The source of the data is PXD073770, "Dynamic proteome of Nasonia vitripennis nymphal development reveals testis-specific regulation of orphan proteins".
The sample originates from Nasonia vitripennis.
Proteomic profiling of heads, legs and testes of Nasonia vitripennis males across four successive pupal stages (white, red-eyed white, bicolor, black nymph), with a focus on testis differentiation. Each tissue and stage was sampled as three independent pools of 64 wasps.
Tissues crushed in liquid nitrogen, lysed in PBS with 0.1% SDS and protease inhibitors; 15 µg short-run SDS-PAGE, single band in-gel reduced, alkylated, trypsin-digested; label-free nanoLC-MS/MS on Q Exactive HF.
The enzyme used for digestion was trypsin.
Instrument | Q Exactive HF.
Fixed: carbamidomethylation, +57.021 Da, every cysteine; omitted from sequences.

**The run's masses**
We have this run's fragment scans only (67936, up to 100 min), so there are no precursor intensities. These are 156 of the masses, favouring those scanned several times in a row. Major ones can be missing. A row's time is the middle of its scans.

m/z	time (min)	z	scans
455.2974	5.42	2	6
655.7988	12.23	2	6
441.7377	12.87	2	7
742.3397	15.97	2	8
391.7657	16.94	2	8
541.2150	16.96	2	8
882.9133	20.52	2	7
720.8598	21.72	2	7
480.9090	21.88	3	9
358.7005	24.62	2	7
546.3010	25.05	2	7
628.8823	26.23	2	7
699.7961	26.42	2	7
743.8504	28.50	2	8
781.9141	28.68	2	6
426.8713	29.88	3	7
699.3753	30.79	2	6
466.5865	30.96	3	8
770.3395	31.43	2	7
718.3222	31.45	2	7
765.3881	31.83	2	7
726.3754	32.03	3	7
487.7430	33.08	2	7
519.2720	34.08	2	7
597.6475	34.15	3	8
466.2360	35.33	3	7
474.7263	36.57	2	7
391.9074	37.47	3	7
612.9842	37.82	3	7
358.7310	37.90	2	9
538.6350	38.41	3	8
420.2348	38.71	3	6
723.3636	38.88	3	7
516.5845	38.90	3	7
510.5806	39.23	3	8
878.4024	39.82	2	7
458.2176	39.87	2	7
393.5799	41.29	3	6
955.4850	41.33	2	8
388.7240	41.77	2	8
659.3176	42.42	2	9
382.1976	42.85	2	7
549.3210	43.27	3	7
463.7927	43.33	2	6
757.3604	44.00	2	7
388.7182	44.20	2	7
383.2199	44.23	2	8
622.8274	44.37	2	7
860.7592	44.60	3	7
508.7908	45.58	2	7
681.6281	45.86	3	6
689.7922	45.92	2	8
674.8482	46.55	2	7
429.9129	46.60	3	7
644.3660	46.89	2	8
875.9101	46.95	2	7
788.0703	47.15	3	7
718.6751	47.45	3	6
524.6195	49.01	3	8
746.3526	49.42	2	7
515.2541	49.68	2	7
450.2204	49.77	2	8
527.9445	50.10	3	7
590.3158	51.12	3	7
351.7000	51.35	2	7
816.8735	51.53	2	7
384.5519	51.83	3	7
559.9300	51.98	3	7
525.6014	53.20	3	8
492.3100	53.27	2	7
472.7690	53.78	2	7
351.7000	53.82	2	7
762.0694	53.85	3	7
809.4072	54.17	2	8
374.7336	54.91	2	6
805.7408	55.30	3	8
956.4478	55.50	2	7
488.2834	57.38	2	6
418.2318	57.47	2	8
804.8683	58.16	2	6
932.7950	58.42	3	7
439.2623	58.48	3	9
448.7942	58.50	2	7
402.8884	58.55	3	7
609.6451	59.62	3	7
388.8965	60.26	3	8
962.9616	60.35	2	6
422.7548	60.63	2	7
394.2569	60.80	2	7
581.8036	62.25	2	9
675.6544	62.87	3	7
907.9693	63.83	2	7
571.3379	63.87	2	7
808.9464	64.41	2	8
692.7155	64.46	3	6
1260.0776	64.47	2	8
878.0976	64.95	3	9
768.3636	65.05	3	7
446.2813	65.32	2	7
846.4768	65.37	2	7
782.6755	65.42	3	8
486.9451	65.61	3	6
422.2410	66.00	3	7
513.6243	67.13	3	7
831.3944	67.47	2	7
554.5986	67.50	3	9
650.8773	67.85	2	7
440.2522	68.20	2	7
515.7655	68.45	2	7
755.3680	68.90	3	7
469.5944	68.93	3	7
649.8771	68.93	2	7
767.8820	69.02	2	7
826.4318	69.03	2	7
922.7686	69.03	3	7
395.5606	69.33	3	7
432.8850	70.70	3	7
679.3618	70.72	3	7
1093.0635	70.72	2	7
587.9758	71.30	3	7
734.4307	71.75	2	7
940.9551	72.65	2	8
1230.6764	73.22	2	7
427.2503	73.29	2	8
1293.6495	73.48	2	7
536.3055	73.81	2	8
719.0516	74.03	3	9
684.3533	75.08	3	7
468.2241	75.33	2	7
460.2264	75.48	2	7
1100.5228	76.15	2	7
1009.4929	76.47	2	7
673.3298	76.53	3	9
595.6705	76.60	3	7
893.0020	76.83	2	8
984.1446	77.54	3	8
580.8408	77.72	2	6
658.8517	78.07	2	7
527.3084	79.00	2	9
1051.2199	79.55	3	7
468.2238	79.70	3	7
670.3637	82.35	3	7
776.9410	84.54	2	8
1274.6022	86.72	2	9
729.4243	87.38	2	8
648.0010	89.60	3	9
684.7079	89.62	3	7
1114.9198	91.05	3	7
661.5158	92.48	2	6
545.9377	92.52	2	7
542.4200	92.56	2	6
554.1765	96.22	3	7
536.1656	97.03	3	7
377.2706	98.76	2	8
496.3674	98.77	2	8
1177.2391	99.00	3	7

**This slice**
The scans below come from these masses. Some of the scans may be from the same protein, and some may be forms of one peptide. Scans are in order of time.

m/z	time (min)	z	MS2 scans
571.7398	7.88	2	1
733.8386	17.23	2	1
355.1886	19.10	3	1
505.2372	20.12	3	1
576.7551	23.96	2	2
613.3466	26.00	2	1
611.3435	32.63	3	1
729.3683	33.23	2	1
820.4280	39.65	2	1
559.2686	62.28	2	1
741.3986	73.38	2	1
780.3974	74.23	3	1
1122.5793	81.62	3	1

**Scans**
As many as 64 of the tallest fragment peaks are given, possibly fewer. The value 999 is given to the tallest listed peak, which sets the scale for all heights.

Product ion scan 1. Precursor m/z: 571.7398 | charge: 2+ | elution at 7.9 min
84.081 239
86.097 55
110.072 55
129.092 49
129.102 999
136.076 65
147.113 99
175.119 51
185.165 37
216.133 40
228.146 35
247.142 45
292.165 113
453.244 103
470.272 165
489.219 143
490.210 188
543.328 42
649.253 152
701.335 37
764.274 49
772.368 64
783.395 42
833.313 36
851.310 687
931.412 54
Hits:
1. YKSDCPGCR	near certain, 99%
Source protein: E3 SUMO-protein ligase RanBP2 (100120774, A0A7M7H287)
Labelled peaks:
* 84.081 = imm. K-17
* 136.076 = imm. Y
* 175.119 = y1
* 216.133 = int KS
* 292.165 = b2
* 489.219 = y4
* 490.210 = y8^2+
* 649.253 = y5
* 764.274 = y6
* 851.310 = y7

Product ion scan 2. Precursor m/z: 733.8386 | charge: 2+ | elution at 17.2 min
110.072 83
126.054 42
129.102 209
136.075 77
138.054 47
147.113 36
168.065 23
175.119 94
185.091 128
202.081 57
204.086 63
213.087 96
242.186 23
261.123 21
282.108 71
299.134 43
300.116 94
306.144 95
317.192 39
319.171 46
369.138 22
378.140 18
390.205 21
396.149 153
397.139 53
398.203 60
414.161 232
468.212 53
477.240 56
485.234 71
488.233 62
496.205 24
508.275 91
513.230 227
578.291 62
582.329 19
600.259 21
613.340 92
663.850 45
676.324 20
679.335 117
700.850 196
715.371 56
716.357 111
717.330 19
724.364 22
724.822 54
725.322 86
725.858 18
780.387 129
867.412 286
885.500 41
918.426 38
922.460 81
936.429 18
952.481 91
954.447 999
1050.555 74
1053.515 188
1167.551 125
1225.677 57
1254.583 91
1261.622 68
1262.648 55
Hits:
1. DPSNVSSTTTSAGSR	near certain, 99%
Source protein: E3 SUMO-protein ligase RanBP2 (100120774, A0A7M7H287)
Labelled peaks:
* 175.119 = y1
* 185.091 = a2
* 202.081 = int SN
* 213.087 = b2
* 282.108 = b3-18
* 299.134 = int PSN
* 300.116 = b3
* 319.171 = y3
* 390.205 = y4
* 396.149 = b4-18
* 397.139 = b4-17
* 398.203 = int PSNV
* 414.161 = b4
* 477.240 = y5
* 485.234 = a5
* 496.205 = b5-17
* 513.230 = b5
* 578.291 = y6
* 600.259 = b6
* 676.324 = y14^2+
* 679.335 = y7
* 724.822 = p-18^2+
* 725.322 = p-17^2+
* 780.387 = y8
* 867.412 = y9
* 936.429 = y10-18
* 954.447 = y10
* 1053.515 = y11
* 1167.551 = y12
* 1254.583 = y13

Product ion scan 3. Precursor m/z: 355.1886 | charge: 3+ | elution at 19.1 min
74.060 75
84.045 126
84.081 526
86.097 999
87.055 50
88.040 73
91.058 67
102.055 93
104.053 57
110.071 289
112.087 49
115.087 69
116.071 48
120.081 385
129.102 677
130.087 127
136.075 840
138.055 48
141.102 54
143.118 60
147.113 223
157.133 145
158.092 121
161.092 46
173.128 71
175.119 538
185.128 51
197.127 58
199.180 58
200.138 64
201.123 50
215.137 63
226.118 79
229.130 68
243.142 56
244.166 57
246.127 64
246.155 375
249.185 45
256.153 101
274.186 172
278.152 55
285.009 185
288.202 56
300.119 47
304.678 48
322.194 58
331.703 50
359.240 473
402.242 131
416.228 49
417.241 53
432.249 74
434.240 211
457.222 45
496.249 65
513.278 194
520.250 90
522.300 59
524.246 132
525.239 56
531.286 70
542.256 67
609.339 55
Hits:
1. NKPDSYLAR	near certain, 98%
Source protein: E3 SUMO-protein ligase RanBP2 (100120774, A0A7M7H287)
Labelled peaks:
* 84.081 = imm. K-17
* 86.097 = imm. L/I
* 87.055 = a1
* 88.040 = imm. D
* 112.087 = imm. R-17
* 136.075 = imm. Y
* 157.133 = int LA-28
* 158.092 = y1-17
* 175.119 = y1
* 185.128 = int LA
* 226.118 = b2-17
* 229.130 = y2-17
* 243.142 = b2
* 246.155 = y2
* 300.119 = int PDS
* 359.240 = y3
* 522.300 = y4
* 524.246 = b5-18
* 542.256 = b5
* 609.339 = y5

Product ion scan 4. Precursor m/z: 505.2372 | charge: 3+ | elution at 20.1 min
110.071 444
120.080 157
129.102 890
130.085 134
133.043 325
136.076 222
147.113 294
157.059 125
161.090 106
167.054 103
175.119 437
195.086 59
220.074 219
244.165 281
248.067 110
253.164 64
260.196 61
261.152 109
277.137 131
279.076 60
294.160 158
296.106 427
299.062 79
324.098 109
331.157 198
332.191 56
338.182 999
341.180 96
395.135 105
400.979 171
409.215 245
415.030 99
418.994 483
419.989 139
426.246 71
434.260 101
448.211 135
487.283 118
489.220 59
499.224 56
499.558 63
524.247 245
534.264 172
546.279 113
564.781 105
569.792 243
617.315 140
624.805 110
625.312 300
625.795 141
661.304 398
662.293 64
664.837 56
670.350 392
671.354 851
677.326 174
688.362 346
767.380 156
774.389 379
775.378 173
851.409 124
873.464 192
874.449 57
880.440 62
Hits:
1. CSQAGHVLHDYAR	near certain, 99%
Source protein: E3 SUMO-protein ligase RanBP2 (100120774, A0A7M7H287)
Labelled peaks:
* 110.071 = imm. H
* 133.043 = a1
* 136.076 = imm. Y
* 175.119 = y1
* 220.074 = a2
* 248.067 = b2
* 331.157 = y5^2+
* 409.215 = y3
* 499.224 = p-18^3+
* 499.558 = p-17^3+
* 524.247 = y4
* 534.264 = y9^2+
* 569.792 = y10^2+
* 624.805 = y11-18^2+
* 625.312 = y11-17^2+
* 661.304 = y5
* 677.326 = y12^2+
* 774.389 = y6
* 873.464 = y7

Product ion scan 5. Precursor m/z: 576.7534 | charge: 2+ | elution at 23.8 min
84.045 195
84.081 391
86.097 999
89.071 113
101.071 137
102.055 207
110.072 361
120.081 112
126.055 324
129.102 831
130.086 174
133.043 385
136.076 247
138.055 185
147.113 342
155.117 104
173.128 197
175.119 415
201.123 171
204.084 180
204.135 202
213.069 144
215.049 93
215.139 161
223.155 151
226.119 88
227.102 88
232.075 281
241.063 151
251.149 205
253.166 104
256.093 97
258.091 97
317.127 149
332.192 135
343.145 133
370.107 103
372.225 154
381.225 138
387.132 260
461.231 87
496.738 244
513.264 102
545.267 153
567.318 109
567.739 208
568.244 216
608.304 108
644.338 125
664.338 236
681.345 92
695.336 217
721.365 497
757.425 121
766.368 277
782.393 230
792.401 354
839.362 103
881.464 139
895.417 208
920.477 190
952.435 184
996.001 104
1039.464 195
Hits:
1. CPEASFEQGK	near certain, 99%
Source protein: E3 SUMO-protein ligase RanBP2 (100120774, A0A7M7H287)
Labelled peaks:
* 84.045 = imm. E-18
* 84.081 = imm. K-17
* 101.071 = imm. Q
* 102.055 = imm. E
* 120.081 = imm. F
* 129.102 = y1-18
* 130.086 = y1-17
* 133.043 = a1
* 147.113 = y1
* 204.135 = y2
* 258.091 = b2
* 332.192 = y3
* 387.132 = b3
* 461.231 = y4
* 496.738 = y9^2+
* 568.244 = p-17^2+
* 608.304 = y5
* 695.336 = y6
* 766.368 = y7
* 895.417 = y8
Likely co-fragmented peptide: ISCAGPQTYR, charge 2, m/z 576.78; its peaks: y1 175.119, b2 201.123, y5 664.338, y6 721.365, y7 792.401, y8 952.435, y9 1039.464

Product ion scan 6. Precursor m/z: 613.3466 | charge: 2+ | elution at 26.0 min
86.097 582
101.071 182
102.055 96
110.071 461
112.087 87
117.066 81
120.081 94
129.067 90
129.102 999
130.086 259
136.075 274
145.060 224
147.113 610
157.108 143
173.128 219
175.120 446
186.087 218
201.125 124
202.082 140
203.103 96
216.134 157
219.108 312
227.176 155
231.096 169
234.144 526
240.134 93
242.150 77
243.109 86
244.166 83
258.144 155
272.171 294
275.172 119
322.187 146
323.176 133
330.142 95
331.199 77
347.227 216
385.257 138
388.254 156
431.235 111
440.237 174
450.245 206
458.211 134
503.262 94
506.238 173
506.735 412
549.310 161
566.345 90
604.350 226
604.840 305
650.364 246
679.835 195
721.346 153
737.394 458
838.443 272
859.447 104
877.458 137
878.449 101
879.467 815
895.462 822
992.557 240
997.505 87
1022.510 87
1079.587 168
Hits:
1. RPLAAGPTDLSK	very likely, 90%
Source protein: E3 SUMO-protein ligase RanBP2 (100120774, A0A7M7H287)
Labelled peaks:
* 86.097 = imm. L/I
* 112.087 = imm. R-17
* 129.102 = y1-18
* 130.086 = y1-17
* 147.113 = y1
* 216.134 = y2-18
* 234.144 = y2
* 347.227 = y3
* 431.235 = b9-18^2+
* 440.237 = b9^2+
* 549.310 = b6-17
* 566.345 = b6
* 604.350 = p-18^2+
* 604.840 = p-17^2+
* 859.447 = y9
* 879.467 = b9
* 992.557 = b10
* 1079.587 = b11

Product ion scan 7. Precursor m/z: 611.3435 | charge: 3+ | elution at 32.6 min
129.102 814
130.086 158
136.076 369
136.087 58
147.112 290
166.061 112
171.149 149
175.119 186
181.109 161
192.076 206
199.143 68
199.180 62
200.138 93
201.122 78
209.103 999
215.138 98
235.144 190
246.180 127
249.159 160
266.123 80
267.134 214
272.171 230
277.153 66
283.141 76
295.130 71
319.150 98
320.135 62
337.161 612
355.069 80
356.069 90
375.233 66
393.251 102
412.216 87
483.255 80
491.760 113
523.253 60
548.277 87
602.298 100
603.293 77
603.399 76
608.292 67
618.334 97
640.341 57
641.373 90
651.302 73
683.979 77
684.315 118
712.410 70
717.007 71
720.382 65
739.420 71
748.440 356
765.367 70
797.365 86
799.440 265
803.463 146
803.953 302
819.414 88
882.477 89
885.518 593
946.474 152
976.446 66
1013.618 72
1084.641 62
Hits:
1. AHQPSVQAKPNAPIFVK	near certain, 99%
Source protein: E3 SUMO-protein ligase RanBP2 (100120774, A0A7M7H287)
Labelled peaks:
* 129.102 = y1-18
* 130.086 = y1-17
* 147.112 = y1
* 181.109 = a2
* 200.138 = int AK
* 209.103 = b2
* 246.180 = y2
* 266.123 = int HQ
* 283.141 = int PNA
* 319.150 = b3-18
* 320.135 = b3-17
* 337.161 = b3
* 393.251 = y3
* 412.216 = int QPSV
* 483.255 = int PSVQA
* 602.298 = b6-18
* 603.293 = b6-17
* 640.341 = int PNAPIF
* 720.382 = b14^2+
* 739.420 = y14-18^2+
* 748.440 = y14^2+
* 803.463 = y15-18^2+
* 803.953 = y15-17^2+
* 819.414 = b8
* 885.518 = y8
* 1013.618 = y9
* 1084.641 = y10
Likely co-fragmented peptide: IYM(+15.99)SAQQIPR, charge 2, m/z 611.82; its peaks: y1 175.119, y2 272.171, b2 277.153, y5 641.373, y6 712.410, y7 799.440, y8 946.474

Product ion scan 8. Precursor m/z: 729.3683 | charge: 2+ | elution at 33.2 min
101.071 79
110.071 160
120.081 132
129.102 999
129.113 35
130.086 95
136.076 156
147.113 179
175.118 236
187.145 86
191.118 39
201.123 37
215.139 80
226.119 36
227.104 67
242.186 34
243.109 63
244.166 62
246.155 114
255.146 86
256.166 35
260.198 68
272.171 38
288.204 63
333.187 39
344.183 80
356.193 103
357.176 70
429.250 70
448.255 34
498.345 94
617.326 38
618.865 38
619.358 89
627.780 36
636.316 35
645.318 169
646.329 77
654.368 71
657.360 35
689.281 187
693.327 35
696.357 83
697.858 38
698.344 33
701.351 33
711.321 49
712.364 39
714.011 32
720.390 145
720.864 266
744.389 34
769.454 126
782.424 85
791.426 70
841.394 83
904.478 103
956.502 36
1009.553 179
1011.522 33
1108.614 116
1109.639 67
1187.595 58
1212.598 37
Hits:
1. NRESSDIPALEAR	long shot, 30%
Source protein: E3 SUMO-protein ligase RanBP2 (100120774, A0A7M7H287), if the peptide is right
Labelled peaks:
* 129.113 = imm. R
* 175.118 = y1
* 246.155 = y2
* 689.281 = b6
* 720.864 = p-17^2+
* 769.454 = y7
* 1187.595 = y11
* 1212.598 = b11
Likely co-fragmented peptide: GYKVNLQHALGTR, charge 2, m/z 728.91; its peaks: y3 333.187, b4 448.255, y6 654.368, y7 782.424, y9 1009.553, y10 1108.614

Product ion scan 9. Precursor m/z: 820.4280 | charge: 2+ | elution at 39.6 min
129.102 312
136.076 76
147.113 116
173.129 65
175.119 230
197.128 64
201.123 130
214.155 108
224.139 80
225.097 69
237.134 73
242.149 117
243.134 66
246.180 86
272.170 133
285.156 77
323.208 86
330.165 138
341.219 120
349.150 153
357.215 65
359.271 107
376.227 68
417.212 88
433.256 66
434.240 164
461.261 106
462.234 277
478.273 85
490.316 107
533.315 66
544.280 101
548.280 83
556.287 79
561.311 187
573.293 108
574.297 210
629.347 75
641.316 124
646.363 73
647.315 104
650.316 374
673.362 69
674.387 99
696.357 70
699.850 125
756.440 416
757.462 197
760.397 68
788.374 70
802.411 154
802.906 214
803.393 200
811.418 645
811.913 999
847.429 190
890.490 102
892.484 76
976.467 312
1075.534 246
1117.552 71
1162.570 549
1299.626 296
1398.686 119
Hits:
1. QLVHSVESLTEQNR	very likely, 90%
Source protein: E3 SUMO-protein ligase RanBP2 (100120774, A0A7M7H287)
Labelled peaks:
* 173.129 = int SL-28
* 175.119 = y1
* 201.123 = int SL
* 214.155 = a2
* 224.139 = b2-18
* 225.097 = int HS
* 237.134 = int VH
* 242.149 = b2
* 323.208 = b3-18
* 330.165 = int ESL
* 341.219 = b3
* 478.273 = b4
* 548.280 = b5-17
* 641.316 = y11-18^2+
* 646.363 = b6-18
* 647.315 = y5
* 650.316 = y11^2+
* 699.850 = y12^2+
* 760.397 = y6
* 811.418 = p-18^2+
* 811.913 = p-17^2+
* 847.429 = y7
* 976.467 = y8
* 1075.534 = y9
* 1162.570 = y10
* 1299.626 = y11
* 1398.686 = y12

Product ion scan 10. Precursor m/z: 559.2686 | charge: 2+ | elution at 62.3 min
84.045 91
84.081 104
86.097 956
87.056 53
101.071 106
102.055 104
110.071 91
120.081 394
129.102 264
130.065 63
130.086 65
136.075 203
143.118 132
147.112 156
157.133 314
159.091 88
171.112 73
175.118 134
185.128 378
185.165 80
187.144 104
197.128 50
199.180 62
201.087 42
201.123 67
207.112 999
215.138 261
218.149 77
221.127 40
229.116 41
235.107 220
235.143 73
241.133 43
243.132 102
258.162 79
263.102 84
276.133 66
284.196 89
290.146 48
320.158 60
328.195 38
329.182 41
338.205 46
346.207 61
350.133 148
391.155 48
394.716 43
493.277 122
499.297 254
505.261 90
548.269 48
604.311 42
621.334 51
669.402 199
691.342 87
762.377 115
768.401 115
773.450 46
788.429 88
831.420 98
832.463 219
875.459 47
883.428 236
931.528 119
Hits:
1. SFDFQFQAK	near certain, 99%
Source protein: E3 SUMO-protein ligase RanBP2 (100120774, A0A7M7H287)
Labelled peaks:
* 84.045 = imm. Q-17
* 84.081 = imm. K-17
* 101.071 = imm. Q
* 120.081 = imm. F
* 129.102 = y1-18
* 130.086 = y1-17
* 147.112 = y1
* 201.123 = y2-17
* 207.112 = a2
* 218.149 = y2
* 235.107 = b2
* 328.195 = y3-18
* 329.182 = y3-17
* 346.207 = y3
* 350.133 = b3
* 493.277 = y4
* 604.311 = y5-17
* 621.334 = y5
* 768.401 = y6
* 883.428 = y7
Likely co-fragmented peptide: ELIAWGDSVK, charge 2, m/z 559.30; its peaks: b2 243.132, y5 505.261, y6 691.342, y7 762.377, y8 875.459

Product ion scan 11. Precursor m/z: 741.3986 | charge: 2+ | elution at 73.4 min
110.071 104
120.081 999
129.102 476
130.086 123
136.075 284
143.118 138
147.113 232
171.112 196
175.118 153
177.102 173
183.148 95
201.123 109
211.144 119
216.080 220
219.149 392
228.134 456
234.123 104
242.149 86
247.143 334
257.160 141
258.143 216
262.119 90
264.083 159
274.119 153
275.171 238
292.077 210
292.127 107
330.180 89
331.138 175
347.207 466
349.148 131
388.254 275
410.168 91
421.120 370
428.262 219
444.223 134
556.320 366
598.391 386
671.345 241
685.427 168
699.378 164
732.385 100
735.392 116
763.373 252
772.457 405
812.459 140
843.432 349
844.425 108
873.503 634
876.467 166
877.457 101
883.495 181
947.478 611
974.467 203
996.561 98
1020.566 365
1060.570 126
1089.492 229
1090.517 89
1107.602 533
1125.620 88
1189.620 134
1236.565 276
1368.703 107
Hits:
1. IGGFSFTSSPIIQK	very likely, 90%
Source protein: E3 SUMO-protein ligase RanBP2 (100120774, A0A7M7H287)
Labelled peaks:
* 120.081 = imm. F
* 129.102 = y1-18
* 130.086 = y1-17
* 143.118 = a2
* 147.113 = y1
* 171.112 = b2
* 228.134 = b3
* 257.160 = y2-18
* 258.143 = y2-17
* 262.119 = int GGF
* 274.119 = int GFS-18
* 275.171 = y2
* 292.127 = int GFS
* 349.148 = int GGFS
* 388.254 = y3
* 444.223 = b5-18
* 598.391 = y5
* 685.427 = y6
* 772.457 = y7
* 873.503 = y8
* 1020.566 = y9
* 1107.602 = y10
* 1189.620 = b12-18
* 1368.703 = y13
Likely co-fragmented peptide: VFFDMTADGAPVGR, charge 2, m/z 741.85; its peaks: y1 175.118, b2 247.143, y4 428.262, y6 556.320, y7 671.345, y9 843.432, y10 974.467, y11 1089.492, y12 1236.565

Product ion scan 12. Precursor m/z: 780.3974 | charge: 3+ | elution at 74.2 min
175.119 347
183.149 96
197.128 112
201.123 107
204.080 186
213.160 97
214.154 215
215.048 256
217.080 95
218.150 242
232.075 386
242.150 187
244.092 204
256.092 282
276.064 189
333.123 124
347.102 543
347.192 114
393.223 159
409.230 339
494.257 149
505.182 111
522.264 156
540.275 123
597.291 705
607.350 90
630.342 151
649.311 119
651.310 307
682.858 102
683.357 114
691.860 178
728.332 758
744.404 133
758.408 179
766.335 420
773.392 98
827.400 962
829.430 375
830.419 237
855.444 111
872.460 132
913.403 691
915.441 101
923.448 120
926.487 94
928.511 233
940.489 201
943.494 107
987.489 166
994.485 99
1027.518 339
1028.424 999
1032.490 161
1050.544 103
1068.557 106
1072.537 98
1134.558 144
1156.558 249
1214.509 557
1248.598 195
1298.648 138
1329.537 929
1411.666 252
Hits:
1. KTSEAIQAVYNFDQHLFEAK	near certain, 99%
Source protein: E3 SUMO-protein ligase RanBP2 (100120774, A0A7M7H287)
Labelled peaks:
* 201.123 = y2-17
* 218.150 = y2
* 347.192 = y3
* 494.257 = y4
* 607.350 = y5
* 630.342 = b6
* 744.404 = y6
* 758.408 = b7
* 829.430 = b8
* 855.444 = y7-17
* 872.460 = y7
* 923.448 = b16^2+
* 928.511 = b9
* 987.489 = y8
* 1134.558 = y9
* 1248.598 = y10
* 1411.666 = y11
Likely co-fragmented peptide: ACDWDFDEEAFR, charge 2, m/z 780.81; its peaks: y1 175.119, b2 232.075, b3 347.102, y3 393.223, y4 522.264, y5 651.310, y6 766.335, y7 913.403, y9 1214.509, y10 1329.537

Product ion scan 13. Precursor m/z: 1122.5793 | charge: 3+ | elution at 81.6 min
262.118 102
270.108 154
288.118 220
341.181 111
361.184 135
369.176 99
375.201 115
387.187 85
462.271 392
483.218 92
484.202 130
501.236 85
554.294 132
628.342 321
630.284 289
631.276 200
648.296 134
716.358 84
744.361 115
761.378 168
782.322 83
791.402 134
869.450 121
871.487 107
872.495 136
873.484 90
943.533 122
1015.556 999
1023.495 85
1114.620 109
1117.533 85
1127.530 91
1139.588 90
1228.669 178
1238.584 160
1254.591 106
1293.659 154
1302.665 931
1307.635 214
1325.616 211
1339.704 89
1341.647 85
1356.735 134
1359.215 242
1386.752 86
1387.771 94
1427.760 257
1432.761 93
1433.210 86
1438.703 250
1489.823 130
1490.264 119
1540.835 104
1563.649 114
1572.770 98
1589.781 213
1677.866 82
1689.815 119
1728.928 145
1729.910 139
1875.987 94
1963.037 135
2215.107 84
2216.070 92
Hits:
1. ESAVNFLPTENSLSFSTLAQNVPAEQKPAFK picked at isotope +1	near certain, 99%
Source protein: E3 SUMO-protein ligase RanBP2 (100120774, A0A7M7H287)
Labelled peaks:
* 262.118 = int NF
* 270.108 = b3-18
* 288.118 = b3
* 361.184 = int VNF
* 369.176 = b4-18
* 375.201 = int NFL
* 387.187 = b4
* 462.271 = y4
* 483.218 = b5-18
* 484.202 = b5-17
* 501.236 = b5
* 554.294 = int PAEQK
* 630.284 = b6-18
* 631.276 = b6-17
* 648.296 = b6
* 744.361 = b7-17
* 761.378 = b7
* 1015.556 = y9
* 1114.620 = y10
* 1228.669 = y11
* 1293.659 = y24-18^2+
* 1302.665 = y24^2+
* 1339.704 = y12-17
* 1356.735 = y12
* 1359.215 = y25^2+
* 1427.760 = y13
* 1432.761 = y26^2+
* 1540.835 = y14
* 1728.928 = y16
* 1875.987 = y17
* 1963.037 = y18

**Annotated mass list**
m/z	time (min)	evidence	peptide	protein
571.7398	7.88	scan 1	YKSDCPGCR	E3 SUMO-protein ligase RanBP2 (A0A7M7H287)
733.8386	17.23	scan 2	DPSNVSSTTTSAGSR	E3 SUMO-protein ligase RanBP2 (A0A7M7H287)
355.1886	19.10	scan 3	NKPDSYLAR	E3 SUMO-protein ligase RanBP2 (A0A7M7H287)
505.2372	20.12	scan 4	CSQAGHVLHDYAR	E3 SUMO-protein ligase RanBP2 (A0A7M7H287)
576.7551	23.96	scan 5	CPEASFEQGK	E3 SUMO-protein ligase RanBP2 (A0A7M7H287)
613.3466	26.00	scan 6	RPLAAGPTDLSK	E3 SUMO-protein ligase RanBP2 (A0A7M7H287)
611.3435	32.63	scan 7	AHQPSVQAKPNAPIFVK	E3 SUMO-protein ligase RanBP2 (A0A7M7H287)
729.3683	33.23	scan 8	NRESSDIPALEAR (only a guess)	E3 SUMO-protein ligase RanBP2 (A0A7M7H287), if the peptide is right
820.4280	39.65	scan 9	QLVHSVESLTEQNR	E3 SUMO-protein ligase RanBP2 (A0A7M7H287)
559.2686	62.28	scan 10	SFDFQFQAK	E3 SUMO-protein ligase RanBP2 (A0A7M7H287)
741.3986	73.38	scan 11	IGGFSFTSSPIIQK	E3 SUMO-protein ligase RanBP2 (A0A7M7H287)
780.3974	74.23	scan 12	KTSEAIQAVYNFDQHLFEAK	E3 SUMO-protein ligase RanBP2 (A0A7M7H287)
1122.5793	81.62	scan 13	ESAVNFLPTENSLSFSTLAQNVPAEQKPAFK picked at isotope +1	E3 SUMO-protein ligase RanBP2 (A0A7M7H287)

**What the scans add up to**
- Scans 1, 2, 3, 4, 5, 6, 7, 9, 10, 11, 12 and 13: 12 peptides of E3 SUMO-protein ligase RanBP2 (100120774, A0A7M7H287). These scans cover residues 251-270, 360-372, 700-709, 873-886, 1131-1145, 1440-1453, 1525-1536, 1626-1634, 1925-1933, 2146-2154, 2171-2187 and 2521-2551 of its 2907 residues. Scan 8 may belong here too.